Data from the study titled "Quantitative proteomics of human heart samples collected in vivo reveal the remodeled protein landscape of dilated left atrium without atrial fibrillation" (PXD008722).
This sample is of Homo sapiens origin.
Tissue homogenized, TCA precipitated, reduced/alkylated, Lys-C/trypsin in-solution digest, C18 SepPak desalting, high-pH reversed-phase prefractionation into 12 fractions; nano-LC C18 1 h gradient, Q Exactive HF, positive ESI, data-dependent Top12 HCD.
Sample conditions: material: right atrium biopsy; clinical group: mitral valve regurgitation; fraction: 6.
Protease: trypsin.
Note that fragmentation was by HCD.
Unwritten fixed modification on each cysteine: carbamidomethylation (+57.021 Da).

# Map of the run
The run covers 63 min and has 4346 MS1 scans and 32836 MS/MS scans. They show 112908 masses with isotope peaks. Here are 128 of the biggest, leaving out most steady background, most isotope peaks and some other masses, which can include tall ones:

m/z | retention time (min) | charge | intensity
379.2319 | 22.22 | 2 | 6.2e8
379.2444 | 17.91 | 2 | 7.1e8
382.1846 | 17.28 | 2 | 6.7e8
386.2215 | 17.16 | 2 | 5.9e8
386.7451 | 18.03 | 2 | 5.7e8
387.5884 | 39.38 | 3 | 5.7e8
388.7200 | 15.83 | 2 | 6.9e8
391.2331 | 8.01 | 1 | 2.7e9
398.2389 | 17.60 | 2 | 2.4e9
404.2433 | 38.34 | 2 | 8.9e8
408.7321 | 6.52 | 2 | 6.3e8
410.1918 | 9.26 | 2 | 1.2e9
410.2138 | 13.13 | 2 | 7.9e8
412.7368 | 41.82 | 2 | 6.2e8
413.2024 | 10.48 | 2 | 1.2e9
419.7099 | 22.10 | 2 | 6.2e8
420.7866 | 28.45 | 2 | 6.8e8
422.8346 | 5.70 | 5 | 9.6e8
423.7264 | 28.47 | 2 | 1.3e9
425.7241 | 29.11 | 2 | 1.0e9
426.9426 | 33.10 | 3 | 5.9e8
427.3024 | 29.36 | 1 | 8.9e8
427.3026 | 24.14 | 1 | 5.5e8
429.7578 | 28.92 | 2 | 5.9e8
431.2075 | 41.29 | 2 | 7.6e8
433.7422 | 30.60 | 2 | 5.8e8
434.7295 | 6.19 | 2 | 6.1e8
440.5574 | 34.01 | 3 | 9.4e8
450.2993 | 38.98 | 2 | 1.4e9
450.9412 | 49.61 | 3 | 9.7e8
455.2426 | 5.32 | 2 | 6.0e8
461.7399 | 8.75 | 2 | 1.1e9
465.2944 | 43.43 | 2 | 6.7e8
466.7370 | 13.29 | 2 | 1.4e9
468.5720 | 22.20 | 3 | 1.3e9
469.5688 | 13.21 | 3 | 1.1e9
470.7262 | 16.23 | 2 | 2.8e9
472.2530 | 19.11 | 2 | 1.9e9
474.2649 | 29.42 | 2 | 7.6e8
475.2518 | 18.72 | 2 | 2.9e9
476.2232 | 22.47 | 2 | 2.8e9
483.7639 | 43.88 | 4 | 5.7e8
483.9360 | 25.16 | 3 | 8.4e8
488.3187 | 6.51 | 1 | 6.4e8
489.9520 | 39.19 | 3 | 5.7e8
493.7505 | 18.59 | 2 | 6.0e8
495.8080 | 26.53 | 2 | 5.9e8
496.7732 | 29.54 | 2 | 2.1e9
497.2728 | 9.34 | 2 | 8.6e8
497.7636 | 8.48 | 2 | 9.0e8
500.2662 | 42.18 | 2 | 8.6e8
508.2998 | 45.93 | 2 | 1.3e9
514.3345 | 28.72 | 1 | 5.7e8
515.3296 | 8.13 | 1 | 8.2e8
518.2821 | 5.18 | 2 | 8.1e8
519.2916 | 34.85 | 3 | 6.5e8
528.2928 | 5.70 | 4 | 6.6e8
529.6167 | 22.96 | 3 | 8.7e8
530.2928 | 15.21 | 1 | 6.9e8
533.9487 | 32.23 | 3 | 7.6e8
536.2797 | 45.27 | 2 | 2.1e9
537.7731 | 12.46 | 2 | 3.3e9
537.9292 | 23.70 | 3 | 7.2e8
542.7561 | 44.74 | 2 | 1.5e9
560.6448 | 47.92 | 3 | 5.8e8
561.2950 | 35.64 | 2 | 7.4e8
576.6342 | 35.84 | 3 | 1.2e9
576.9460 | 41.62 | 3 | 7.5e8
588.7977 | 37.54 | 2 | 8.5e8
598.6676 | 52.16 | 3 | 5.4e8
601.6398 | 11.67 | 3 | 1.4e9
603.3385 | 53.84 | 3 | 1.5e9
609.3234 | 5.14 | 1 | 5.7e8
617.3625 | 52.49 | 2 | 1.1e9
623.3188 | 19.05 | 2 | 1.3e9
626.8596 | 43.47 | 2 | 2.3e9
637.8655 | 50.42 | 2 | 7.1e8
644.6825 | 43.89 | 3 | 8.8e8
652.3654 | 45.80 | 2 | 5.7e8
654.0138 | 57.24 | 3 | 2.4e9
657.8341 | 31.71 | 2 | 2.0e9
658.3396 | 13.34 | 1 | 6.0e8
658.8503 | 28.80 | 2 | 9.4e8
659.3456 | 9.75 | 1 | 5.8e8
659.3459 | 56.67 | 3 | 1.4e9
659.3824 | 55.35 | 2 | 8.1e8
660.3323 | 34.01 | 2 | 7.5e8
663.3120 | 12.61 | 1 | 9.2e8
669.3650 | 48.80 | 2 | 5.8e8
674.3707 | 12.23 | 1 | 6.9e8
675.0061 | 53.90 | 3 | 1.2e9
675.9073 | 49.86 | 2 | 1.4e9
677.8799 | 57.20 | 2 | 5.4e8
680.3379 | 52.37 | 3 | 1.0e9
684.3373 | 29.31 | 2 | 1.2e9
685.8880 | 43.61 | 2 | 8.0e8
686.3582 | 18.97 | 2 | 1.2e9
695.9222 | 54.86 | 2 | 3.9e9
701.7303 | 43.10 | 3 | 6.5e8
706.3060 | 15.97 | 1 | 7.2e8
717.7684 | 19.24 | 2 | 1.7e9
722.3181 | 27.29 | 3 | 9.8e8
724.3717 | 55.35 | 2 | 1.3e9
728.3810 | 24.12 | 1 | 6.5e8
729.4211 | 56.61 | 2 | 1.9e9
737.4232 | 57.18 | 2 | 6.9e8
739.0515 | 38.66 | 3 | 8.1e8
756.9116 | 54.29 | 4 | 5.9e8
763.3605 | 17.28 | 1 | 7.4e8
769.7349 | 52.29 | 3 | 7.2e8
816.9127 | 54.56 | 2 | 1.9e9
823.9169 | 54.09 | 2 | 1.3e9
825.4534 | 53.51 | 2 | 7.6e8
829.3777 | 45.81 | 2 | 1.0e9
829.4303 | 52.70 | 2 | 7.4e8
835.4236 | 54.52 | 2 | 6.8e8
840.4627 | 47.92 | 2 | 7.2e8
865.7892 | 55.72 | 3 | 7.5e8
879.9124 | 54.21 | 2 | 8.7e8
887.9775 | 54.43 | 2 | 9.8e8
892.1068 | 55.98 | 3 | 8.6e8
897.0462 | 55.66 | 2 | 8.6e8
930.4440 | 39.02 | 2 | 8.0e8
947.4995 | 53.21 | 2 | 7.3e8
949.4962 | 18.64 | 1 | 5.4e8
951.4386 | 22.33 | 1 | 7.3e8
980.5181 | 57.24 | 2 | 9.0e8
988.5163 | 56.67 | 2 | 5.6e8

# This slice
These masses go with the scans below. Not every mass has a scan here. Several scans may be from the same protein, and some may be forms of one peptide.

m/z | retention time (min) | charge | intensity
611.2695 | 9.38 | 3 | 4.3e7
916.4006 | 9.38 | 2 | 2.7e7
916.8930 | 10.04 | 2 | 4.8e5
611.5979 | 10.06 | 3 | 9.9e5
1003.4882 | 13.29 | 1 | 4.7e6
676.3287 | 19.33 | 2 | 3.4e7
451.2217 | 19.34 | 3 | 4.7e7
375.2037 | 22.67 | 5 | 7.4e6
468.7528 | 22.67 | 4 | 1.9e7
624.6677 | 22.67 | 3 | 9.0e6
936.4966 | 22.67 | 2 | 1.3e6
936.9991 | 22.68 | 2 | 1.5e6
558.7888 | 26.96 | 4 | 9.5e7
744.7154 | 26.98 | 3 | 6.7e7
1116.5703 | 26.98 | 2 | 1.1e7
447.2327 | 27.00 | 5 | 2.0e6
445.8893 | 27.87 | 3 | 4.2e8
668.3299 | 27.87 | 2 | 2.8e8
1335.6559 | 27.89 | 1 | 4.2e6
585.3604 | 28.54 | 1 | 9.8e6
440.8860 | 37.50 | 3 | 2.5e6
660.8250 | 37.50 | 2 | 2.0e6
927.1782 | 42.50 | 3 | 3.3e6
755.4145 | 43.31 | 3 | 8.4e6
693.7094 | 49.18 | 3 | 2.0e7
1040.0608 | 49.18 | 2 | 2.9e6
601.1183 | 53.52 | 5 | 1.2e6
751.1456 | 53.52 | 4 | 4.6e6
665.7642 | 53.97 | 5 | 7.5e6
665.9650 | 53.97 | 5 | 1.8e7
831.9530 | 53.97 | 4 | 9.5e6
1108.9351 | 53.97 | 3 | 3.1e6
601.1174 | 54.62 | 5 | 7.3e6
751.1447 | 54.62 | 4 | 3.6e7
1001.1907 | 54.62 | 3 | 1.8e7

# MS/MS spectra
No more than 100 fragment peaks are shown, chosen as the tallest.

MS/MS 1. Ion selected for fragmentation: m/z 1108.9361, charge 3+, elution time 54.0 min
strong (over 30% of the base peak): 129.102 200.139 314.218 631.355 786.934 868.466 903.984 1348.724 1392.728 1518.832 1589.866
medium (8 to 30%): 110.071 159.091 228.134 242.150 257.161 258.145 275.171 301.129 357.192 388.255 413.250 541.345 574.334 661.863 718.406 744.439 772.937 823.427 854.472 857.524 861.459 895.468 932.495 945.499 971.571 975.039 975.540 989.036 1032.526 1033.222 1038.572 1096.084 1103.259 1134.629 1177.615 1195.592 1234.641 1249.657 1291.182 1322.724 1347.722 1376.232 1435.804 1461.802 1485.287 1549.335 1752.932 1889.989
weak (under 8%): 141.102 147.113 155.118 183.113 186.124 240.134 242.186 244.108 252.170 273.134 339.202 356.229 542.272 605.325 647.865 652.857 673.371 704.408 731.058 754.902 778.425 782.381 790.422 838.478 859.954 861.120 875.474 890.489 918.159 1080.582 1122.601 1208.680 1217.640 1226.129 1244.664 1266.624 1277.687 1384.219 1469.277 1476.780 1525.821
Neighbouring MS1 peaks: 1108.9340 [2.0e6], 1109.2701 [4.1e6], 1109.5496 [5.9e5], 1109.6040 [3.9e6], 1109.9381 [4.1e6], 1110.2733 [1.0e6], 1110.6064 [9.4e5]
Proposed sequence: NIKGKPEAHFSLIHYAGIVDYNIIGWLQK, probability 99%
Fragment ions: 147.113 is y1 | 275.171 is y2 | 388.255 is y3 | 574.334 is y4 | 631.355 is y5 | 744.439 is y6 | 857.524 is y7 | 971.571 is y8 | 1134.629 is y9 | 1249.657 is y10 | 1348.724 is y11 | 1461.802 is y12 | 1518.832 is y13 | 1589.866 is y14 | 1752.932 is y15 | 1889.989 is y16 | 945.499 is y16^2 | 1392.728 is y24^2 | 1485.287 is y26^2 | 1549.335 is y27^2 | 1033.222 is y27^3 | 228.134 is b2 | 356.229 is b3 | 413.250 is b4 | 541.345 is b5 | 838.478 is b8 | 975.540 is b9 | 1122.601 is b10 | 605.325 is b11^2 | 1322.724 is b12 | 661.863 is b12^2 | 1435.804 is b13 | 718.406 is b13^2 | 786.934 is b14^2 | 868.466 is b15^2 | 903.984 is b16^2 | 932.495 is b17^2 | 989.036 is b18^2 | 1038.572 is b19^2 | 1096.084 is b20^2 | 1177.615 is b21^2 | 1234.641 is b22^2 | 1291.182 is b23^2 | 1347.722 is b24^2 | 1376.232 is b25^2 | 1469.277 is b26^2 | 1525.821 is b27^2 | 129.102 is y1-H2O | 257.161 is y2-H2O | 258.145 is y2-NH3 | 1384.219 is y24-NH3^2 | 1476.780 is y26-NH3^2 | 339.202 is b3-NH3 | 652.857 is b12-H2O^2 | 778.425 is b14-NH3^2 | 859.954 is b15-NH3^2 | 895.468 is b16-NH3^2 | 1226.129 is b22-NH3^2 | 200.139 is a2 | 1103.259 is precursor-NH3^3 | 186.124 is int KG | 242.150 is int LQ | 242.186 is int IK | 244.108 is int GW | 273.134 is int HY-CO | 301.129 is int HY | 314.218 is int KGK | 357.192 is int IGW | 110.071 is imm(H) | 159.091 is imm(W)

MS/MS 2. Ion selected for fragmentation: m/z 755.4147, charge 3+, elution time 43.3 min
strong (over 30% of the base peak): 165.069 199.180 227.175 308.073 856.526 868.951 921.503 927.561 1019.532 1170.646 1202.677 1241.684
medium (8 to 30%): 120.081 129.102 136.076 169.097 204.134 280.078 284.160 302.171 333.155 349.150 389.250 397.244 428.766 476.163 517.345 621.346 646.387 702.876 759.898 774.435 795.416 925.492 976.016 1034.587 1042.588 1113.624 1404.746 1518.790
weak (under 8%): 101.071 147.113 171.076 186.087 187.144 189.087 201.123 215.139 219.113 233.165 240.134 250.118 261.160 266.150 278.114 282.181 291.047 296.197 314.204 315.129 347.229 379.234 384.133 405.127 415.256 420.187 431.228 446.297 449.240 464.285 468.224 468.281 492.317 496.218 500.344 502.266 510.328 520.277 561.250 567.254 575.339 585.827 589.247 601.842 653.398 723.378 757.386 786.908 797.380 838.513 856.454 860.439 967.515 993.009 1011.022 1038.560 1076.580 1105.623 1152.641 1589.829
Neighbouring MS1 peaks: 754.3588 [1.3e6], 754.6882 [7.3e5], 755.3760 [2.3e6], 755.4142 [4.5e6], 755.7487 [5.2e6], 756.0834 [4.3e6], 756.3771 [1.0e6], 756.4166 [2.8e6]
Proposed sequence: LLSTLFANYAGADAPIEKGKGK, probability 99%
Fragment ions: 147.113 is y1 | 204.134 is y2 | 389.250 is y4 | 517.345 is y5 | 646.387 is y6 | 856.526 is y8 | 428.766 is y8^2 | 927.561 is y9 | 464.285 is y9^2 | 1042.588 is y10 | 1113.624 is y11 | 1170.646 is y12 | 585.827 is y12^2 | 1241.684 is y13 | 621.346 is y13^2 | 1404.746 is y14 | 702.876 is y14^2 | 1518.790 is y15 | 759.898 is y15^2 | 1589.829 is y16 | 795.416 is y16^2 | 868.951 is y17^2 | 925.492 is y18^2 | 976.016 is y19^2 | 1019.532 is y20^2 | 227.175 is b2 | 314.204 is b3 | 415.256 is b4 | 129.102 is y1-H2O | 838.513 is y8-H2O | 1152.641 is y12-H2O | 786.908 is y16-NH3^2 | 860.439 is y17-NH3^2 | 1011.022 is y20-NH3^2 | 296.197 is b3-H2O | 397.244 is b4-H2O | 510.328 is b5-H2O | 1076.580 is b10-H2O | 199.180 is a2 | 169.097 is int AP | 171.076 is int ST-H2O | 186.087 is int AN | 187.144 is int TL-CO | 189.087 is int ST | 201.123 is int LS | 215.139 is int TL | 219.113 is int FA | 233.165 is int LF-CO | 250.118 is int NY-CO | 261.160 is int LF | 278.114 is int NY | 282.181 is int API | 284.160 is int LST-H2O | 302.171 is int LST | 315.129 is int AGAD | 333.155 is int FAN | 349.150 is int ANY | 420.187 is int ANYA | 449.240 is int STLF | 468.281 is int PIEK | 496.218 is int FANY | 653.398 is int PIEKGK | 120.081 is imm(F) | 136.076 is imm(Y)

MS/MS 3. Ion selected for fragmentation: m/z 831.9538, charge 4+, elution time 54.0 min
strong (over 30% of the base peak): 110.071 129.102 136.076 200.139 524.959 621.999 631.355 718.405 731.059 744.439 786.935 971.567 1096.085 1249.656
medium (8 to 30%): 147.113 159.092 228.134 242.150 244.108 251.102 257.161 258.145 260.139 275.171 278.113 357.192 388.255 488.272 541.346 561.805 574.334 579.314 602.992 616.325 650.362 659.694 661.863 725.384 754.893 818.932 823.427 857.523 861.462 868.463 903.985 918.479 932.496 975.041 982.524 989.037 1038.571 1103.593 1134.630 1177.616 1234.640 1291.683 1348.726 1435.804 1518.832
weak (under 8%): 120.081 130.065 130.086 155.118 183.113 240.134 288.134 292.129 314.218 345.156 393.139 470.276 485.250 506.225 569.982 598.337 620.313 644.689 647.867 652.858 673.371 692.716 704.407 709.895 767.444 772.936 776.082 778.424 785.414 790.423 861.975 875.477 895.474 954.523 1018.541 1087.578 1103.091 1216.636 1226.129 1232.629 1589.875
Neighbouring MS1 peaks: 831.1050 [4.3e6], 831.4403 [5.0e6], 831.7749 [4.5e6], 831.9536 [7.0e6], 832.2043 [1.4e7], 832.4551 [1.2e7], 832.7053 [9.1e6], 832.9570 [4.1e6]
Same neutral mass as scan 1, in a different charge state and at about the same time. Shared peaks include that scan's y6, y7, y8, y9, y10, y11, y13 and y14.
Proposed sequence: NIKGKPEAHFSLIHYAGIVDYNIIGWLQK, probability 99%
Fragment ions: 147.113 is y1 | 275.171 is y2 | 388.255 is y3 | 574.334 is y4 | 631.355 is y5 | 744.439 is y6 | 857.523 is y7 | 971.567 is y8 | 1134.630 is y9 | 1249.656 is y10 | 1348.726 is y11 | 1518.832 is y13 | 1589.875 is y14 | 228.134 is b2 | 541.346 is b5 | 767.444 is b7 | 488.272 is b9^2 | 561.805 is b10^2 | 661.863 is b12^2 | 1435.804 is b13 | 718.405 is b13^2 | 786.935 is b14^2 | 524.959 is b14^3 | 868.463 is b15^2 | 579.314 is b15^3 | 903.985 is b16^2 | 602.992 is b16^3 | 932.496 is b17^2 | 621.999 is b17^3 | 989.037 is b18^2 | 659.694 is b18^3 | 1038.571 is b19^2 | 692.716 is b19^3 | 1096.085 is b20^2 | 731.059 is b20^3 | 1177.616 is b21^2 | 785.414 is b21^3 | 1234.640 is b22^2 | 823.427 is b22^3 | 129.102 is y1-H2O | 130.086 is y1-NH3 | 257.161 is y2-H2O | 258.145 is y2-NH3 | 1232.629 is y10-NH3 | 616.325 is y10-H2O^2 | 652.858 is b12-H2O^2 | 709.895 is b13-NH3^2 | 778.424 is b14-NH3^2 | 895.474 is b16-NH3^2 | 1087.578 is b20-NH3^2 | 1226.129 is b22-NH3^2 | 200.139 is a2 | 242.150 is int LQ | 244.108 is int GW | 278.113 is int YN | 292.129 is int YAG | 314.218 is int KGK | 357.192 is int IGW | 393.139 is int DYN | 470.276 is int IIGW | 485.250 is int HFSL | 506.225 is int DYNI | 110.071 is imm(H) | 120.081 is imm(F) | 136.076 is imm(Y) | 159.092 is imm(W)

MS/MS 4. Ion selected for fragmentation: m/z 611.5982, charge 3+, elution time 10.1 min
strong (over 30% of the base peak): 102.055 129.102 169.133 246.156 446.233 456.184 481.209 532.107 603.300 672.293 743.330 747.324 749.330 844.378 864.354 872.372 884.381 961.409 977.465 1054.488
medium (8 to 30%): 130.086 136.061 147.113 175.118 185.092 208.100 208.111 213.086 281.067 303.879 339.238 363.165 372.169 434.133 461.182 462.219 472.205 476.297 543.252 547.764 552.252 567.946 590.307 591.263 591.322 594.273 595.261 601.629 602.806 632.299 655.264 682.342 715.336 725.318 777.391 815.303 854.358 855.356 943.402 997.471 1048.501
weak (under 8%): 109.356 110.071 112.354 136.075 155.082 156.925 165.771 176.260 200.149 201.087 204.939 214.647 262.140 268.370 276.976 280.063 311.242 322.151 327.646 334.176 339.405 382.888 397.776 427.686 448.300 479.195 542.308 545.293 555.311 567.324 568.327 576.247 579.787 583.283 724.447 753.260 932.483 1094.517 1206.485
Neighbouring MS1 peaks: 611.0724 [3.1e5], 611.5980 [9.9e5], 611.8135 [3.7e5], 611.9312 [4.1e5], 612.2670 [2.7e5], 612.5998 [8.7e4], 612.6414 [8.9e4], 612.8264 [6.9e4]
Proposed sequence: QREEQ(deam)AEPDGTEEADK, probability 90%; or Q(deam)REEQAEPDGTEEADK, probability 5%
Fragment ions, assuming the first: 147.113 is y1 | 262.140 is y2 | 462.219 is y4 | 591.263 is y5 | 749.330 is y7 | 864.354 is y8 | 961.409 is y9 | 481.209 is y9^2 | 543.252 is b4 | 672.293 is b5 | 743.330 is b6 | 372.169 is b6^2 | 872.372 is b7 | 129.102 is y1-H2O | 130.086 is y1-NH3 | 943.402 is y9-H2O | 472.205 is y9-H2O^2 | 655.264 is b5-NH3 | 327.646 is b5-H2O^2 | 725.318 is b6-H2O | 363.165 is b6-H2O^2 | 854.358 is b7-H2O | 427.686 is b7-H2O^2 | 715.336 is a6 | 844.378 is a7 | 102.055 is imm(E)

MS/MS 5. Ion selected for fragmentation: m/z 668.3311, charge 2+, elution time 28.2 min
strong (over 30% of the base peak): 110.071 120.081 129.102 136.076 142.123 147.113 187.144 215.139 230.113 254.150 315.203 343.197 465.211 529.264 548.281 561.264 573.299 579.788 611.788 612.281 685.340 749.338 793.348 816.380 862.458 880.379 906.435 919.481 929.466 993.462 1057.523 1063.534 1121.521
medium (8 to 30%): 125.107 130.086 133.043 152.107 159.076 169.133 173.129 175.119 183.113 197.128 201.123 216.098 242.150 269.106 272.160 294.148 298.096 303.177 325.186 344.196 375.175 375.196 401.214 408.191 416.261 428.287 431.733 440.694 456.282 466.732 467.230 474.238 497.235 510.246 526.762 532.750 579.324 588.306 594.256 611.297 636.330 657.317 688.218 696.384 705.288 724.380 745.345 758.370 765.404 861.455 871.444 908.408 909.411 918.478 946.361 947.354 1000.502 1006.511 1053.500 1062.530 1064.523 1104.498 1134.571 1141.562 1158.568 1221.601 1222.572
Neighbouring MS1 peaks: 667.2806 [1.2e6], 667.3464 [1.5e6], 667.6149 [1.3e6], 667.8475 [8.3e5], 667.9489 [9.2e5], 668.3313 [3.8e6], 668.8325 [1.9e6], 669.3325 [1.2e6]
Proposed sequence: LTGAIMHFGNM(ox)K, probability 99%
Fragment ions: 147.113 is y1 | 294.148 is y2 | 408.191 is y3 | 465.211 is y4 | 612.281 is y5 | 749.338 is y6 | 375.175 is y6^2 | 880.379 is y7 | 440.694 is y7^2 | 993.462 is y8 | 497.235 is y8^2 | 532.750 is y9^2 | 1121.521 is y10 | 561.264 is y10^2 | 1222.572 is y11 | 611.788 is y11^2 | 215.139 is b2 | 272.160 is b3 | 343.197 is b4 | 456.282 is b5 | 724.380 is b7 | 871.444 is b8 | 129.102 is y1-H2O | 130.086 is y1-NH3 | 401.214 is y4-CH4SO | 548.281 is y5-CH4SO | 685.340 is y6-CH4SO | 816.380 is y7-CH4SO | 929.466 is y8-CH4SO | 1000.502 is y9-CH4SO | 1057.523 is y10-CH4SO | 1104.498 is y10-NH3 | 529.264 is y10-CH4SO^2 | 1158.568 is y11-CH4SO | 579.788 is y11-CH4SO^2 | 197.128 is b2-H2O | 254.150 is b3-H2O | 325.186 is b4-H2O | 187.144 is a2 | 315.203 is a4 | 428.287 is a5 | 696.384 is a7 | 636.330 is precursor-CH4SO^2 | 159.076 is int TG | 230.113 is int TGA | 242.150 is int GAI | 269.106 is int MH | 110.071 is imm(H) | 120.081 is imm(F)

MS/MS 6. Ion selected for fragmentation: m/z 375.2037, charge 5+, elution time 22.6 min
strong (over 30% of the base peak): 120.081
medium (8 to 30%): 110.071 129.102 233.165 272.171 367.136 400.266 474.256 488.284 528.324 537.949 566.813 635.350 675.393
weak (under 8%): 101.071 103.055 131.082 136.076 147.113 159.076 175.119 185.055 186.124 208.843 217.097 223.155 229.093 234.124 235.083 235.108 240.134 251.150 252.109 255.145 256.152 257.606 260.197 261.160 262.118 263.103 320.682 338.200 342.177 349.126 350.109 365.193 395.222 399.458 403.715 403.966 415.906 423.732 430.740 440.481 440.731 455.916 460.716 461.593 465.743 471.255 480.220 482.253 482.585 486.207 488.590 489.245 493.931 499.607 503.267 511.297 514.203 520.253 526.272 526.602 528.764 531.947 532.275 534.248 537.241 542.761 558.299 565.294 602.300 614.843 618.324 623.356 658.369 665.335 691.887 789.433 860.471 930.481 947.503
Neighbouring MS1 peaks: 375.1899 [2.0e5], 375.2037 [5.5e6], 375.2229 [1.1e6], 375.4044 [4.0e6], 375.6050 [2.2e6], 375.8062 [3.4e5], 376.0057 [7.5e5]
Proposed sequence: LFDNHLGKSANFQKPR, probability 99%
Fragment ions: 175.119 is y1 | 272.171 is y2 | 400.266 is y3 | 528.324 is y4 | 675.393 is y5 | 338.200 is y5^2 | 789.433 is y6 | 395.222 is y6^2 | 860.471 is y7 | 430.740 is y7^2 | 947.503 is y8 | 474.256 is y8^2 | 566.813 is y10^2 | 623.356 is y11^2 | 415.906 is y11^3 | 691.887 is y12^2 | 461.593 is y12^3 | 499.607 is y13^3 | 537.949 is y14^3 | 261.160 is b2 | 255.145 is y2-NH3 | 511.297 is y4-NH3 | 256.152 is y4-NH3^2 | 658.369 is y5-NH3 | 930.481 is y8-NH3 | 465.743 is y8-NH3^2 | 558.299 is y10-NH3^2 | 614.843 is y11-NH3^2 | 233.165 is a2 | 131.082 is int SA-CO | 159.076 is int SA | 186.124 is int GK | 223.155 is int HL-CO | 234.124 is int NF-CO | 235.108 is int FD-CO | 251.150 is int HL | 252.109 is int NH | 262.118 is int NF | 263.103 is int FD | 365.193 is int NHL | 367.136 is int DNH | 480.220 is int DNHL | 514.203 is int FDNH | 101.071 is imm(Q) | 110.071 is imm(H) | 120.081 is imm(F)

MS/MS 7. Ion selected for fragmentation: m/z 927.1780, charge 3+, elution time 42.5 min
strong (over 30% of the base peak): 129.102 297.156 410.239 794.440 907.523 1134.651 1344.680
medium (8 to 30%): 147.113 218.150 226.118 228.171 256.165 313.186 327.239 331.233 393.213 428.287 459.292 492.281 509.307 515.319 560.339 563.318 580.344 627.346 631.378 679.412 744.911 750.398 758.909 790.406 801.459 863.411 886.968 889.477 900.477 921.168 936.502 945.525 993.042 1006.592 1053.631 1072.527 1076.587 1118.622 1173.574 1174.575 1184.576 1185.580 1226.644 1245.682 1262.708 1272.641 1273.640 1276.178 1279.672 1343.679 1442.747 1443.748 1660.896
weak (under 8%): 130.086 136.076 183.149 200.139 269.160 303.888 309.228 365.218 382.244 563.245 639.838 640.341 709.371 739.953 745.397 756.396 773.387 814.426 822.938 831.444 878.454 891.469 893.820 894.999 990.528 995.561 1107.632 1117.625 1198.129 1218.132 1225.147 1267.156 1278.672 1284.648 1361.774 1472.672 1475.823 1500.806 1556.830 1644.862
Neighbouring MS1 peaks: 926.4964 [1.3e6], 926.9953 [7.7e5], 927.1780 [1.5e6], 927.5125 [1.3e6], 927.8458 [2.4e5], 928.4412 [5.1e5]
Proposed sequence: VKVGNEYVTKGQNVQQVIYATGALAK isolated at M+1, probability 99%
Fragment ions: 147.113 is y1 | 218.150 is y2 | 331.233 is y3 | 459.292 is y5 | 560.339 is y6 | 631.378 is y7 | 794.440 is y8 | 907.523 is y9 | 1006.592 is y10 | 1134.651 is y11 | 1262.708 is y12 | 1361.774 is y13 | 1475.823 is y14 | 1660.896 is y16 | 894.999 is y17^2 | 945.525 is y18^2 | 1076.587 is y20^2 | 1198.129 is y22^2 | 1226.644 is y23^2 | 1276.178 is y24^2 | 893.820 is y25^3 | 228.171 is b2 | 327.239 is b3 | 627.346 is b6 | 790.406 is b7 | 889.477 is b8 | 990.528 is b9 | 1118.622 is b10 | 709.371 is b13^2 | 758.909 is b14^2 | 1644.862 is b15 | 822.938 is b15^2 | 886.968 is b16^2 | 936.502 is b17^2 | 993.042 is b18^2 | 129.102 is y1-H2O | 130.086 is y1-NH3 | 200.139 is y2-H2O | 1117.625 is y11-NH3 | 1245.682 is y12-NH3 | 1218.132 is y23-NH3^2 | 309.228 is b3-H2O | 773.387 is b7-NH3 | 750.398 is b14-NH3^2 | 814.426 is b15-NH3^2 | 878.454 is b16-NH3^2 | 921.168 is precursor-NH3^3 | 256.165 is int ALA | 313.186 is int GALA | 492.281 is int YVTK | 136.076 is imm(Y)

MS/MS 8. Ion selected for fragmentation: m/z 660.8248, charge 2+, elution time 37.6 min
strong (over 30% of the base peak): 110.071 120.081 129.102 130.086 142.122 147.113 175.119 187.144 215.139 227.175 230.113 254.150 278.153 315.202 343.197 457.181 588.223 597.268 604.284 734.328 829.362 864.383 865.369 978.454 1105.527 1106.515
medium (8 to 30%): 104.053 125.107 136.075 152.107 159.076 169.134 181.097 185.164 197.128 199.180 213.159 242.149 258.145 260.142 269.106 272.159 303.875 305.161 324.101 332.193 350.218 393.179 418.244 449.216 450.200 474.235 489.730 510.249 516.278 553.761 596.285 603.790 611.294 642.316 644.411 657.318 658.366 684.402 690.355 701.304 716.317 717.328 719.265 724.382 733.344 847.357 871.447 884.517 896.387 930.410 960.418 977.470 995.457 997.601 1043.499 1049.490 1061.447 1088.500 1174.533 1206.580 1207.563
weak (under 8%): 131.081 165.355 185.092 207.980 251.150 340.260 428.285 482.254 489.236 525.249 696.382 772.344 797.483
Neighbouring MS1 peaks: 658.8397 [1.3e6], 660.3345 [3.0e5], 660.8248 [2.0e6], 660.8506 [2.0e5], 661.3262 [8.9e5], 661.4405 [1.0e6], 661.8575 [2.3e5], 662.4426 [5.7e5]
Compared with scan 5, the neutral mass is about 15.01 Da lighter. Shared peaks include scan 5's b2, b3, b4, b7, b8 and y1. Moved by the same mass: scan 5's y3 to 393.179, y4 to 450.200, y5 to 597.268, y6 to 734.328, y7 to 865.369.
Proposed sequence: LTGAIMHFGN(deam)MK, probability 99%
Fragment ions: 147.113 is y1 | 278.153 is y2 | 393.179 is y3 | 450.200 is y4 | 597.268 is y5 | 734.328 is y6 | 865.369 is y7 | 978.454 is y8 | 489.730 is y8^2 | 1049.490 is y9 | 525.249 is y9^2 | 1106.515 is y10 | 553.761 is y10^2 | 1207.563 is y11 | 604.284 is y11^2 | 215.139 is b2 | 272.159 is b3 | 343.197 is b4 | 724.382 is b7 | 871.447 is b8 | 1043.499 is b10 | 1174.533 is b11 | 129.102 is y1-H2O | 130.086 is y1-NH3 | 260.142 is y2-H2O | 197.128 is b2-H2O | 254.150 is b3-H2O | 187.144 is a2 | 315.202 is a4 | 696.382 is a7 | 131.081 is int TG-CO | 159.076 is int TG | 230.113 is int TGA | 242.149 is int GAI | 269.106 is int MH | 457.181 is int HFGN(deam) | 104.053 is imm(M) | 110.071 is imm(H) | 120.081 is imm(F)

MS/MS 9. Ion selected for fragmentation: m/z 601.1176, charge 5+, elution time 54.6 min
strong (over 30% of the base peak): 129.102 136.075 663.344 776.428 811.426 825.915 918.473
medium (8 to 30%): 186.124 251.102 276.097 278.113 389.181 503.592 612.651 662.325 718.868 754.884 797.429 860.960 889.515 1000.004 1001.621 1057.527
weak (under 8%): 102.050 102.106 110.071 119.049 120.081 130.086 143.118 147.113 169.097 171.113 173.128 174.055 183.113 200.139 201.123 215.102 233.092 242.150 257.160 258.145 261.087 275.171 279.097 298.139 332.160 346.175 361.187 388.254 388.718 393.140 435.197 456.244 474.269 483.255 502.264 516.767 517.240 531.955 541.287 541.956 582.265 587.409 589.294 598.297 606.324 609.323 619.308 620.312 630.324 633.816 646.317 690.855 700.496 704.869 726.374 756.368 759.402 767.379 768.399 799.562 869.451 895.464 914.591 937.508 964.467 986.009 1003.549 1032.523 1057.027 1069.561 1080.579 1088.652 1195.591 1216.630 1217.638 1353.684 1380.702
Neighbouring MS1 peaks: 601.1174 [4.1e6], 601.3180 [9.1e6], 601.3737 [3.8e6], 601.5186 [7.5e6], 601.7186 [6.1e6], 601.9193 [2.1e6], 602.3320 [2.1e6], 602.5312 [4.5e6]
Compared with scan 3, the neutral mass is about 323.23 Da lighter. Shared peaks include scan 3's y1, y2 and y3.
Proposed sequence: GKPEAHFSLIHYAGIVDYNIIGW(diox)LQK, probability 90%
Fragment ions: 147.113 is y1 | 275.171 is y2 | 388.254 is y3 | 606.324 is y4 | 663.344 is y5 | 776.428 is y6 | 388.718 is y6^2 | 889.515 is y7 | 1003.549 is y8 | 186.124 is b2 | 483.255 is b5 | 620.312 is b6 | 767.379 is b7 | 1080.579 is b10 | 1217.638 is b11 | 609.323 is b11^2 | 1380.702 is b12 | 690.855 is b12^2 | 726.374 is b13^2 | 754.884 is b14^2 | 503.592 is b14^3 | 811.426 is b15^2 | 541.287 is b15^3 | 860.960 is b16^2 | 918.473 is b17^2 | 612.651 is b17^3 | 1000.004 is b18^2 | 1057.027 is b19^2 | 129.102 is y1-H2O | 130.086 is y1-NH3 | 257.160 is y2-H2O | 258.145 is y2-NH3 | 589.294 is y4-NH3 | 646.317 is y5-NH3 | 759.402 is y6-NH3 | 169.097 is b2-NH3 | 143.118 is int GI-CO | 171.113 is int GI | 173.128 is int SL-CO | 183.113 is int SL-H2O | 201.123 is int SL | 215.102 is int VD | 242.150 is int LQ | 251.102 is int DY-CO | 276.097 is int GW(diox) | 278.113 is int YN | 279.097 is int DY | 298.139 is int PEA | 332.160 is int W(diox)L | 389.181 is int IGW(diox) | 393.140 is int DYN | 435.197 is int PEAH | 502.264 is int IIGW(diox) | 517.240 is int GW(diox)LQ | 582.265 is int PEAHF | 110.071 is imm(H) | 120.081 is imm(F) | 136.075 is imm(Y) | 1057.527 is b19^2 M+1

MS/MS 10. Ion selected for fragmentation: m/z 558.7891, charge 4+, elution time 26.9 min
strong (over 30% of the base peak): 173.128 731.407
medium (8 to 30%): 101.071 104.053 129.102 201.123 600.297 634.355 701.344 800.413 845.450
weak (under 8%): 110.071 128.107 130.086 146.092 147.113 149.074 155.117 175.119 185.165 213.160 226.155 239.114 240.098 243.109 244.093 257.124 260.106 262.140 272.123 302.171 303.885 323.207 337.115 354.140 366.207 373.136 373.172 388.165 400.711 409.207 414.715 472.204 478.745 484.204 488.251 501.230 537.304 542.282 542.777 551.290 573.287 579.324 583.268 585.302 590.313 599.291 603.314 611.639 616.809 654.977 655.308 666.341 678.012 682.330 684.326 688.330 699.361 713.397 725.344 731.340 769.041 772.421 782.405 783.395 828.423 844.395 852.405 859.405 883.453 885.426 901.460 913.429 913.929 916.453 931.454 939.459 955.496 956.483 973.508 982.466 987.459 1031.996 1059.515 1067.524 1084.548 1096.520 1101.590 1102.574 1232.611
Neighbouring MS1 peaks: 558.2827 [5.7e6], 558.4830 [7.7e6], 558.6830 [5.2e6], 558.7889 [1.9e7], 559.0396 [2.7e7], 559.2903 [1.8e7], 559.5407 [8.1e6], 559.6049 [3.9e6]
Proposed sequence: TVTVKEDQVMQQNPPKFDK, probability 99%
Fragment ions: 147.113 is y1 | 262.140 is y2 | 409.207 is y3 | 537.304 is y4 | 634.355 is y5 | 731.407 is y6 | 366.207 is y6^2 | 845.450 is y7 | 973.508 is y8 | 551.290 is y9^2 | 1232.611 is y10 | 616.809 is y10^2 | 666.341 is y11^2 | 852.405 is y14^2 | 916.453 is y15^2 | 678.012 is y17^3 | 201.123 is b2 | 302.171 is b3 | 901.460 is b8 | 129.102 is y1-H2O | 130.086 is y1-NH3 | 713.397 is y6-H2O | 828.423 is y7-NH3 | 414.715 is y7-NH3^2 | 955.496 is y8-H2O | 956.483 is y8-NH3 | 478.745 is y8-NH3^2 | 1084.548 is y9-NH3 | 542.282 is y9-H2O^2 | 542.777 is y9-NH3^2 | 883.453 is b8-H2O | 173.128 is a2 | 226.155 is int PK | 243.109 is int QN | 244.093 is int DQ | 257.124 is int QQ | 260.106 is int MQ | 323.207 is int PPK | 373.136 is int EDQ | 373.172 is int KED | 388.165 is int MQQ | 472.204 is int EDQV | 488.251 is int PKFD | 501.230 is int KEDQ | 585.302 is int PPKFD | 101.071 is imm(Q) | 104.053 is imm(M)

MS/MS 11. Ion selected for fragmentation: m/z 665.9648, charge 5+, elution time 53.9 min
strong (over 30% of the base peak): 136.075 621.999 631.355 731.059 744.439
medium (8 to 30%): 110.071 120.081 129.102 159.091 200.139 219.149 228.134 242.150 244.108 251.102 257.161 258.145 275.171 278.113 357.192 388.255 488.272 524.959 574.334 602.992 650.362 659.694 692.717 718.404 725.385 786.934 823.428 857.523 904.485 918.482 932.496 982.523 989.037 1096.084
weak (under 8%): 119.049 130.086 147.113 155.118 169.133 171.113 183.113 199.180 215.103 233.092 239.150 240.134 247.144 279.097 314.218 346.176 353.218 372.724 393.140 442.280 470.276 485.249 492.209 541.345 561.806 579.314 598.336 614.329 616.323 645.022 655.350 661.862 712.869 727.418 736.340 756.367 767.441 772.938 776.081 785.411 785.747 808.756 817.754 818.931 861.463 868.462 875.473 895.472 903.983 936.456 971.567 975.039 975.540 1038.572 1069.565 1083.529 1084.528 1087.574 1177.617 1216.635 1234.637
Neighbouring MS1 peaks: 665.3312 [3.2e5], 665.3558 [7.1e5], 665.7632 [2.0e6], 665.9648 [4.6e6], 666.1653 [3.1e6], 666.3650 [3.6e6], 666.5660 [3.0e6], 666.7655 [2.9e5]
Proposed sequence: NIKGKPEAHFSLIHYAGIVDYNIIGWLQK isolated at M+1, probability 99%
Fragment ions: 147.113 is y1 | 275.171 is y2 | 388.255 is y3 | 574.334 is y4 | 631.355 is y5 | 744.439 is y6 | 372.724 is y6^2 | 857.523 is y7 | 971.567 is y8 | 228.134 is b2 | 541.345 is b5 | 767.441 is b7 | 975.540 is b9 | 488.272 is b9^2 | 561.806 is b10^2 | 661.862 is b12^2 | 718.404 is b13^2 | 786.934 is b14^2 | 524.959 is b14^3 | 868.462 is b15^2 | 579.314 is b15^3 | 903.983 is b16^2 | 602.992 is b16^3 | 932.496 is b17^2 | 621.999 is b17^3 | 989.037 is b18^2 | 659.694 is b18^3 | 1038.572 is b19^2 | 692.717 is b19^3 | 1096.084 is b20^2 | 731.059 is b20^3 | 1177.617 is b21^2 | 785.411 is b21^3 | 1234.637 is b22^2 | 823.428 is b22^3 | 129.102 is y1-H2O | 130.086 is y1-NH3 | 257.161 is y2-H2O | 258.145 is y2-NH3 | 614.329 is y5-NH3 | 727.418 is y6-NH3 | 616.323 is y10-H2O^2 | 895.472 is b16-NH3^2 | 1087.574 is b20-NH3^2 | 200.139 is a2 | 171.113 is int GI | 215.103 is int VD | 242.150 is int LQ | 244.108 is int GW | 251.102 is int DY-CO | 278.113 is int YN | 279.097 is int DY | 314.218 is int KGK | 357.192 is int IGW | 393.140 is int DYN | 470.276 is int IIGW | 485.249 is int HFSL | 492.209 is int VDYN | 110.071 is imm(H) | 120.081 is imm(F) | 136.075 is imm(Y) | 159.091 is imm(W) | 785.747 is b21^3 M+1 | 904.485 is b16^2 M+1

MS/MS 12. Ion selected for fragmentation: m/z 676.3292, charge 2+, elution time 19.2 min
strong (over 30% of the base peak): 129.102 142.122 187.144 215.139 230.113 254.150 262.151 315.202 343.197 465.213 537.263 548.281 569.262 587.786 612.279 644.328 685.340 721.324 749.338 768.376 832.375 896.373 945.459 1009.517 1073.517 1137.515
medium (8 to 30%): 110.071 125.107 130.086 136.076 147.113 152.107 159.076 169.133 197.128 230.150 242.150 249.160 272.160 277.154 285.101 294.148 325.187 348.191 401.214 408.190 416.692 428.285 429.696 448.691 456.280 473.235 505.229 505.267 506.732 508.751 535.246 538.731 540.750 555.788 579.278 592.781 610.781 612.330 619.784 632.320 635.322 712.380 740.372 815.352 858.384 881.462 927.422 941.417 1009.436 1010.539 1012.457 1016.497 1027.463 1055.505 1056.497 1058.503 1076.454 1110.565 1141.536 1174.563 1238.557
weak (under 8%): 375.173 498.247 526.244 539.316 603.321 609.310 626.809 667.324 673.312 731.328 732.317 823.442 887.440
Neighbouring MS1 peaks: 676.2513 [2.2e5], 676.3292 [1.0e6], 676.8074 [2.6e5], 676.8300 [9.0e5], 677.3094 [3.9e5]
Against scan 5, this peptide measures about 16.00 Da heavier. Shared peaks include that scan's b5, y1, y2, y3, y4, y5, y6 and y6^2. Shifted by that mass, divided by the ion's charge: that scan's b7 to 740.372, b8 to 887.440, y7 to 896.373, y7^2 to 448.691, y8^2 to 505.229.
Proposed sequence: LTGAIM(ox)HFGNM(ox)K, probability 99%
Fragment ions: 147.113 is y1 | 294.148 is y2 | 408.190 is y3 | 465.213 is y4 | 612.279 is y5 | 749.338 is y6 | 375.173 is y6^2 | 896.373 is y7 | 448.691 is y7^2 | 505.229 is y8^2 | 540.750 is y9^2 | 1137.515 is y10 | 569.262 is y10^2 | 1238.557 is y11 | 619.784 is y11^2 | 215.139 is b2 | 272.160 is b3 | 343.197 is b4 | 456.280 is b5 | 603.321 is b6 | 740.372 is b7 | 887.440 is b8 | 1058.503 is b10 | 129.102 is y1-H2O | 130.086 is y1-NH3 | 230.150 is y2-CH4SO | 401.214 is y4-CH4SO | 548.281 is y5-CH4SO | 685.340 is y6-CH4SO | 732.317 is y6-NH3 | 832.375 is y7-CH4SO | 416.692 is y7-CH4SO^2 | 945.459 is y8-CH4SO | 473.235 is y8-CH4SO^2 | 1016.497 is y9-CH4SO | 508.751 is y9-CH4SO^2 | 1073.517 is y10-CH4SO | 537.263 is y10-CH4SO^2 | 1174.563 is y11-CH4SO | 587.786 is y11-CH4SO^2 | 610.781 is y11-H2O^2 | 197.128 is b2-H2O | 254.150 is b3-H2O | 325.187 is b4-H2O | 539.316 is b6-CH4SO | 823.442 is b8-CH4SO | 1141.536 is b11-CH4SO | 187.144 is a2 | 315.202 is a4 | 428.285 is a5 | 712.380 is a7 | 644.328 is precursor-CH4SO^2 | 667.324 is precursor-H2O^2 | 230.113 is int TGA | 242.150 is int GAI | 110.071 is imm(H)

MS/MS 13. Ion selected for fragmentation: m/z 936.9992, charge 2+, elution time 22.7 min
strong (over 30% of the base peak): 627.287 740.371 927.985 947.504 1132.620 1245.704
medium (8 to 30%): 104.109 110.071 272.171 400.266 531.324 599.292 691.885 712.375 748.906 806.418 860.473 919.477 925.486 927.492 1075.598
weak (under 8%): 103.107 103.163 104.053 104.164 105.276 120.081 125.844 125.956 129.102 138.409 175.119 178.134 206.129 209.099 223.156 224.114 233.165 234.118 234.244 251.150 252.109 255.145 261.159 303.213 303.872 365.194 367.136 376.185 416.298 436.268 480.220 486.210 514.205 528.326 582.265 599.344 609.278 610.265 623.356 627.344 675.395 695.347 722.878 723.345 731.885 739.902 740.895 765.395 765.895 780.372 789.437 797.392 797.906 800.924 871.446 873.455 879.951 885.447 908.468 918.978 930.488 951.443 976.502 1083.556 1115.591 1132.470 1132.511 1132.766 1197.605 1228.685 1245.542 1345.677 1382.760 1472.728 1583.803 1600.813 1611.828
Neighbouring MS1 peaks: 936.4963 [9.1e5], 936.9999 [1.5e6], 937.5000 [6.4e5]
Proposed sequence: LFDNHLGKSANFQKPR isolated at M+1, probability 99%
Fragment ions: 175.119 is y1 | 272.171 is y2 | 400.266 is y3 | 528.326 is y4 | 675.395 is y5 | 789.437 is y6 | 860.473 is y7 | 947.504 is y8 | 1075.598 is y9 | 1132.620 is y10 | 1245.704 is y11 | 623.356 is y11^2 | 1382.760 is y12 | 691.885 is y12^2 | 748.906 is y13^2 | 1611.828 is y14 | 806.418 is y14^2 | 879.951 is y15^2 | 261.159 is b2 | 376.185 is b3 | 627.287 is b5 | 740.371 is b6 | 797.392 is b7 | 925.486 is b8 | 1083.556 is b10 | 1197.605 is b11 | 1472.728 is b13 | 1600.813 is b14 | 255.145 is y2-NH3 | 930.488 is y8-NH3 | 1115.591 is y10-NH3 | 1228.685 is y11-NH3 | 739.902 is y13-H2O^2 | 797.906 is y14-NH3^2 | 871.446 is y15-NH3^2 | 609.278 is b5-H2O | 610.265 is b5-NH3 | 723.345 is b6-NH3 | 780.372 is b7-NH3 | 908.468 is b8-NH3 | 1583.803 is b14-NH3 | 233.165 is a2 | 599.292 is a5 | 712.375 is a6 | 927.492 is precursor-H2O^2 | 927.985 is precursor-NH3^2 | 223.156 is int HL-CO | 224.114 is int NH-CO | 251.150 is int HL | 252.109 is int NH | 365.194 is int NHL | 367.136 is int DNH | 436.268 is int HLGK | 480.220 is int DNHL | 514.205 is int FDNH | 110.071 is imm(H) | 120.081 is imm(F)

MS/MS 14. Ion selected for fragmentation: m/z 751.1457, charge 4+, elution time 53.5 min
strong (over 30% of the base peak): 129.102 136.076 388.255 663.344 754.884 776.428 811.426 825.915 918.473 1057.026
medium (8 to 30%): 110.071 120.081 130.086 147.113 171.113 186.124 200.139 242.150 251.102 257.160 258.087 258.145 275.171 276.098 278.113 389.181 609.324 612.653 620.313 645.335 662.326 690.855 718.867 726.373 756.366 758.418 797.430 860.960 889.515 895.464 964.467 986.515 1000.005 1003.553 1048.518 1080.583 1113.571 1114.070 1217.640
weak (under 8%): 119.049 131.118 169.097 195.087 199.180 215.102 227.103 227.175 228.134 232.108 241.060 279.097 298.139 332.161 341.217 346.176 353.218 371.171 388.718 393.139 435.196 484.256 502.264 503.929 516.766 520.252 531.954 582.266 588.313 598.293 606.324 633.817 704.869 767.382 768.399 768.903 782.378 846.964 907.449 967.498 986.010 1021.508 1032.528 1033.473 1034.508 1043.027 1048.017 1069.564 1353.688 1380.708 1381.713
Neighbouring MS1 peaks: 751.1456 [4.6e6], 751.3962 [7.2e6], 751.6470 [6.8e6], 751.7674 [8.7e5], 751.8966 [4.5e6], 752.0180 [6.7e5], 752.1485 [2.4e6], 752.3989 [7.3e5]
The same neutral mass as scan 9, in a different charge state. Recurring here: that scan's y2, y3, y4, y5, y6, y6^2, y7 and y8.
Proposed sequence: GKPEAHFSLIHYAGIVDYNIIGW(diox)LQK, probability 90%
Fragment ions: 147.113 is y1 | 275.171 is y2 | 388.255 is y3 | 606.324 is y4 | 663.344 is y5 | 776.428 is y6 | 388.718 is y6^2 | 889.515 is y7 | 1003.553 is y8 | 704.869 is y24^4 | 186.124 is b2 | 620.313 is b6 | 767.382 is b7 | 967.498 is b9 | 484.256 is b9^2 | 1080.583 is b10 | 1217.640 is b11 | 609.324 is b11^2 | 1380.708 is b12 | 690.855 is b12^2 | 726.373 is b13^2 | 754.884 is b14^2 | 811.426 is b15^2 | 860.960 is b16^2 | 918.473 is b17^2 | 612.653 is b17^3 | 1000.005 is b18^2 | 1057.026 is b19^2 | 1113.571 is b20^2 | 129.102 is y1-H2O | 130.086 is y1-NH3 | 257.160 is y2-H2O | 258.145 is y2-NH3 | 588.313 is y4-H2O | 169.097 is b2-NH3 | 1048.017 is b19-H2O^2 | 1048.518 is b19-NH3^2 | 171.113 is int GI | 199.180 is int LI-CO | 200.139 is int NI-CO | 215.102 is int VD | 227.103 is int PE | 227.175 is int LI | 228.134 is int NI | 242.150 is int LQ | 251.102 is int DY-CO | 276.098 is int GW(diox) | 278.113 is int YN | 279.097 is int DY | 298.139 is int PEA | 332.161 is int W(diox)L | 341.217 is int NII | 389.181 is int IGW(diox) | 393.139 is int DYN | 435.196 is int PEAH | 502.264 is int IIGW(diox) | 582.266 is int PEAHF | 110.071 is imm(H) | 120.081 is imm(F) | 136.076 is imm(Y) | 1114.070 is b20^2 M+1 | 1381.713 is b12 M+1

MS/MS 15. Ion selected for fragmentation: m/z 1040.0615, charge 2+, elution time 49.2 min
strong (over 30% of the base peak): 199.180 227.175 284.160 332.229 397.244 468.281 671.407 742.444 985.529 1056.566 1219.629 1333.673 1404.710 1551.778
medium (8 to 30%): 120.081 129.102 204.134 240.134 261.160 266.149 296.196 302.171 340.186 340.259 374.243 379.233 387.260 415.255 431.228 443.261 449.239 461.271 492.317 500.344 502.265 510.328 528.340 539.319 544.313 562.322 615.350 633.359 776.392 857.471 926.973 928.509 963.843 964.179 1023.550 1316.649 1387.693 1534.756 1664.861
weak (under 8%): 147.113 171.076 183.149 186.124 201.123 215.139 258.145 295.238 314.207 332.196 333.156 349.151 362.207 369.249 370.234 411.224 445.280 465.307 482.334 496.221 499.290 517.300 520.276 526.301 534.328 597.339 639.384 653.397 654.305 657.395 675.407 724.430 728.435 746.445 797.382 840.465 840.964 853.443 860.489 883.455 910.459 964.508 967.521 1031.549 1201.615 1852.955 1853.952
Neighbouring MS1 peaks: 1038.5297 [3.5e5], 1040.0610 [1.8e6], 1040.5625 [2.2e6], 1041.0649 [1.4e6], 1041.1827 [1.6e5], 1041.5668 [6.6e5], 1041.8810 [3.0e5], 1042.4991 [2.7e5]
Compared with scan 2, the neutral mass is about 185.11 Da lighter. The peaks in common include that scan's b2, b3, b4, y1 and y2. Moved by the same mass: that scan's y5 to 332.229 (y3 here), y6 to 461.271 (y4 here), y8 to 671.407 (y6 here), y9 to 742.444 (y7 here), y10 to 857.471 (y8 here).
Proposed sequence: LLSTLFANYAGADAPIEKGK, probability 99%
Fragment ions: 147.113 is y1 | 204.134 is y2 | 332.229 is y3 | 461.271 is y4 | 671.407 is y6 | 742.444 is y7 | 857.471 is y8 | 928.509 is y9 | 985.529 is y10 | 1056.566 is y11 | 1219.629 is y12 | 1333.673 is y13 | 1404.710 is y14 | 1551.778 is y15 | 776.392 is y15^2 | 1664.861 is y16 | 883.455 is y17^2 | 1852.955 is y18 | 926.973 is y18^2 | 227.175 is b2 | 314.207 is b3 | 415.255 is b4 | 528.340 is b5 | 675.407 is b6 | 746.445 is b7 | 860.489 is b8 | 1023.550 is b9 | 129.102 is y1-H2O | 186.124 is y2-H2O | 443.261 is y4-H2O | 653.397 is y6-H2O | 724.430 is y7-H2O | 967.521 is y10-H2O | 520.276 is y11-NH3^2 | 1201.615 is y12-H2O | 1316.649 is y13-NH3 | 1387.693 is y14-NH3 | 1534.756 is y15-NH3 | 296.196 is b3-H2O | 397.244 is b4-H2O | 510.328 is b5-H2O | 657.395 is b6-H2O | 728.435 is b7-H2O | 199.180 is a2 | 387.260 is a4 | 500.344 is a5 | 1031.549 is precursor-NH3^2 | 201.123 is int LS | 215.139 is int TL | 240.134 is int EK-H2O | 258.145 is int EK | 261.160 is int LF | 284.160 is int LST-H2O | 302.171 is int LST | 332.196 is int LFA | 333.156 is int FAN | 340.186 is int PIE | 349.151 is int ANY | 362.207 is int TLF | 411.224 is int APIE | 449.239 is int STLF | 468.281 is int PIEK | 496.221 is int FANY | 120.081 is imm(F) | 1853.952 is y18 M+1

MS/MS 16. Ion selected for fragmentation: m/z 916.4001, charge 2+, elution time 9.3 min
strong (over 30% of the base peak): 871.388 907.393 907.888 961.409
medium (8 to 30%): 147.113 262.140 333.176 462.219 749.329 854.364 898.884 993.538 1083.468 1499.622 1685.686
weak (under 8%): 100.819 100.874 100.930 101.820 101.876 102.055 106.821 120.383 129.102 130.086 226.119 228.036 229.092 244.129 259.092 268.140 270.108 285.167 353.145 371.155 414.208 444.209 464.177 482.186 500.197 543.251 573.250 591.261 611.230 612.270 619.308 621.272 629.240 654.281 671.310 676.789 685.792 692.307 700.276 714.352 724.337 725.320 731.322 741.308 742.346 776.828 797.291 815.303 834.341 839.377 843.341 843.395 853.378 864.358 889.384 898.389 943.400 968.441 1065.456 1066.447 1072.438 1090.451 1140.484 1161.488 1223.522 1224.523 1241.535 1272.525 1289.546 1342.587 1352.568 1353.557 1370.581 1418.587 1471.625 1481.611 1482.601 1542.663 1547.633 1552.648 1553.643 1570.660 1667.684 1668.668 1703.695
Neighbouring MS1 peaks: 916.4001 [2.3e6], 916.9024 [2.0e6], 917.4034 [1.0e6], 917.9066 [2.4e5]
Against scan 4, this peptide measures about 0.99 Da lighter. Recurring here: that scan's b4, y1, y2, y4, y5, y7, y8 and y9. Moved by the same mass: scan 4's b5 to 671.310, b6 to 742.346, b7 to 871.388.
Proposed sequence: QREEQAEPDGTEEADK, probability 99%
Fragment ions: 147.113 is y1 | 262.140 is y2 | 333.176 is y3 | 462.219 is y4 | 591.261 is y5 | 692.307 is y6 | 749.329 is y7 | 864.358 is y8 | 961.409 is y9 | 1090.451 is y10 | 1161.488 is y11 | 1289.546 is y12 | 1418.587 is y13 | 1547.633 is y14 | 285.167 is b2 | 414.208 is b3 | 543.251 is b4 | 671.310 is b5 | 742.346 is b6 | 871.388 is b7 | 968.441 is b8 | 1083.468 is b9 | 1140.484 is b10 | 1241.535 is b11 | 621.272 is b11^2 | 1370.581 is b12 | 685.792 is b12^2 | 1499.622 is b13 | 1570.660 is b14 | 1685.686 is b15 | 843.341 is b15^2 | 129.102 is y1-H2O | 130.086 is y1-NH3 | 244.129 is y2-H2O | 444.209 is y4-H2O | 573.250 is y5-H2O | 731.322 is y7-H2O | 943.400 is y9-H2O | 1072.438 is y10-H2O | 1272.525 is y12-NH3 | 268.140 is b2-NH3 | 654.281 is b5-NH3 | 724.337 is b6-H2O | 725.320 is b6-NH3 | 853.378 is b7-H2O | 854.364 is b7-NH3 | 1065.456 is b9-H2O | 1066.447 is b9-NH3 | 1223.522 is b11-H2O | 612.270 is b11-H2O^2 | 1352.568 is b12-H2O | 1353.557 is b12-NH3 | 676.789 is b12-H2O^2 | 1481.611 is b13-H2O | 1482.601 is b13-NH3 | 741.308 is b13-H2O^2 | 1552.648 is b14-H2O | 1553.643 is b14-NH3 | 776.828 is b14-H2O^2 | 1667.684 is b15-H2O | 1668.668 is b15-NH3 | 834.341 is b15-H2O^2 | 714.352 is a6 | 843.395 is a7 | 1342.587 is a12 | 1471.625 is a13 | 1542.663 is a14 | 907.393 is precursor-H2O^2 | 907.888 is precursor-NH3^2 | 259.092 is int EE | 270.108 is int PDG | 371.155 is int PDGT | 500.197 is int PDGTE | 629.240 is int PDGTEE | 102.055 is imm(E) | 1224.523 is b11-H2O M+1

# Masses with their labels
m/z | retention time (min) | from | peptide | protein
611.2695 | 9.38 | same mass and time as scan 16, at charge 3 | QREEQAEPDGTEEADK | MYH7
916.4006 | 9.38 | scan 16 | QREEQAEPDGTEEADK | MYH7
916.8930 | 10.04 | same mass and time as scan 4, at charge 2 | QREEQ(deam)AEPDGTEEADK (site uncertain) | MYH7
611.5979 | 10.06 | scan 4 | QREEQ(deam)AEPDGTEEADK (site uncertain) | MYH7
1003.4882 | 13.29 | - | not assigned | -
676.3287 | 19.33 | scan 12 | LTGAIM(ox)HFGNM(ox)K | MYH7 (or a close relative)
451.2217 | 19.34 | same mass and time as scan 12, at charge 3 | LTGAIM(ox)HFGNM(ox)K | MYH7 (or a close relative)
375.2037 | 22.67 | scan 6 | LFDNHLGKSANFQKPR | MYH7
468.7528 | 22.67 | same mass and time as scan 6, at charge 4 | LFDNHLGKSANFQKPR | MYH7
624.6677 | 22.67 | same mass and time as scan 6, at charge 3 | LFDNHLGKSANFQKPR | MYH7
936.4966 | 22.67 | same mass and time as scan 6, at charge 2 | LFDNHLGKSANFQKPR | MYH7
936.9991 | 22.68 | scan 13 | LFDNHLGKSANFQKPR isolated at M+1 | MYH7
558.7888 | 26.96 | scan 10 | TVTVKEDQVMQQNPPKFDK | MYH7
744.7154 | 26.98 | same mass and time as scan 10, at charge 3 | TVTVKEDQVMQQNPPKFDK | MYH7
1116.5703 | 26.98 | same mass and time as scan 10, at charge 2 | TVTVKEDQVMQQNPPKFDK | MYH7
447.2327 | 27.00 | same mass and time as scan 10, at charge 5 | TVTVKEDQVMQQNPPKFDK | MYH7
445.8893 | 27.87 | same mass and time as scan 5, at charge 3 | LTGAIMHFGNM(ox)K | MYH7 (or a close relative)
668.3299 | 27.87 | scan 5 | LTGAIMHFGNM(ox)K | MYH7 (or a close relative)
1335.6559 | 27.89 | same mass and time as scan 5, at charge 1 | LTGAIMHFGNM(ox)K | MYH7 (or a close relative)
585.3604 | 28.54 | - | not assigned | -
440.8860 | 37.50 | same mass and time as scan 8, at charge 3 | LTGAIMHFGN(deam)MK | MYH7 (or a close relative)
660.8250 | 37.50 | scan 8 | LTGAIMHFGN(deam)MK | MYH7 (or a close relative)
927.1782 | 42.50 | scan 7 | VKVGNEYVTKGQNVQQVIYATGALAK isolated at M+1 | MYH7
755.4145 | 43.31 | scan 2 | LLSTLFANYAGADAPIEKGKGK | MYH7
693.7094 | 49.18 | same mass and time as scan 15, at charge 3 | LLSTLFANYAGADAPIEKGK | MYH7
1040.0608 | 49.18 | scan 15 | LLSTLFANYAGADAPIEKGK | MYH7
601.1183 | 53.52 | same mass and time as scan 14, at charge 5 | GKPEAHFSLIHYAGIVDYNIIGW(diox)LQK | MYH7
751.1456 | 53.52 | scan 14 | GKPEAHFSLIHYAGIVDYNIIGW(diox)LQK | MYH7
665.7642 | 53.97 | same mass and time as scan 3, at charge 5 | NIKGKPEAHFSLIHYAGIVDYNIIGWLQK | MYH7
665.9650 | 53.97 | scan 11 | NIKGKPEAHFSLIHYAGIVDYNIIGWLQK isolated at M+1 | MYH7
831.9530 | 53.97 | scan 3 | NIKGKPEAHFSLIHYAGIVDYNIIGWLQK | MYH7
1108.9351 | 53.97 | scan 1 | NIKGKPEAHFSLIHYAGIVDYNIIGWLQK | MYH7
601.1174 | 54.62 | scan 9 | GKPEAHFSLIHYAGIVDYNIIGW(diox)LQK | MYH7
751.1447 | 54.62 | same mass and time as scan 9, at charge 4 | GKPEAHFSLIHYAGIVDYNIIGW(diox)LQK | MYH7
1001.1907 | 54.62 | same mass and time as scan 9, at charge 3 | GKPEAHFSLIHYAGIVDYNIIGW(diox)LQK | MYH7

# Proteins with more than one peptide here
- Scans 1, 2, 3, 4, 5, 6, 7, 8, 9, 10, 11, 12, 13, 14, 15 and 16: 9 peptides of Myosin-7 (MYH7, P12883). These scans cover residues 68-86, 352-363, 368-383, 404-429, 552-596 and 616-637 of its 1935 residues. 1 of the peptides could also come from a close relative.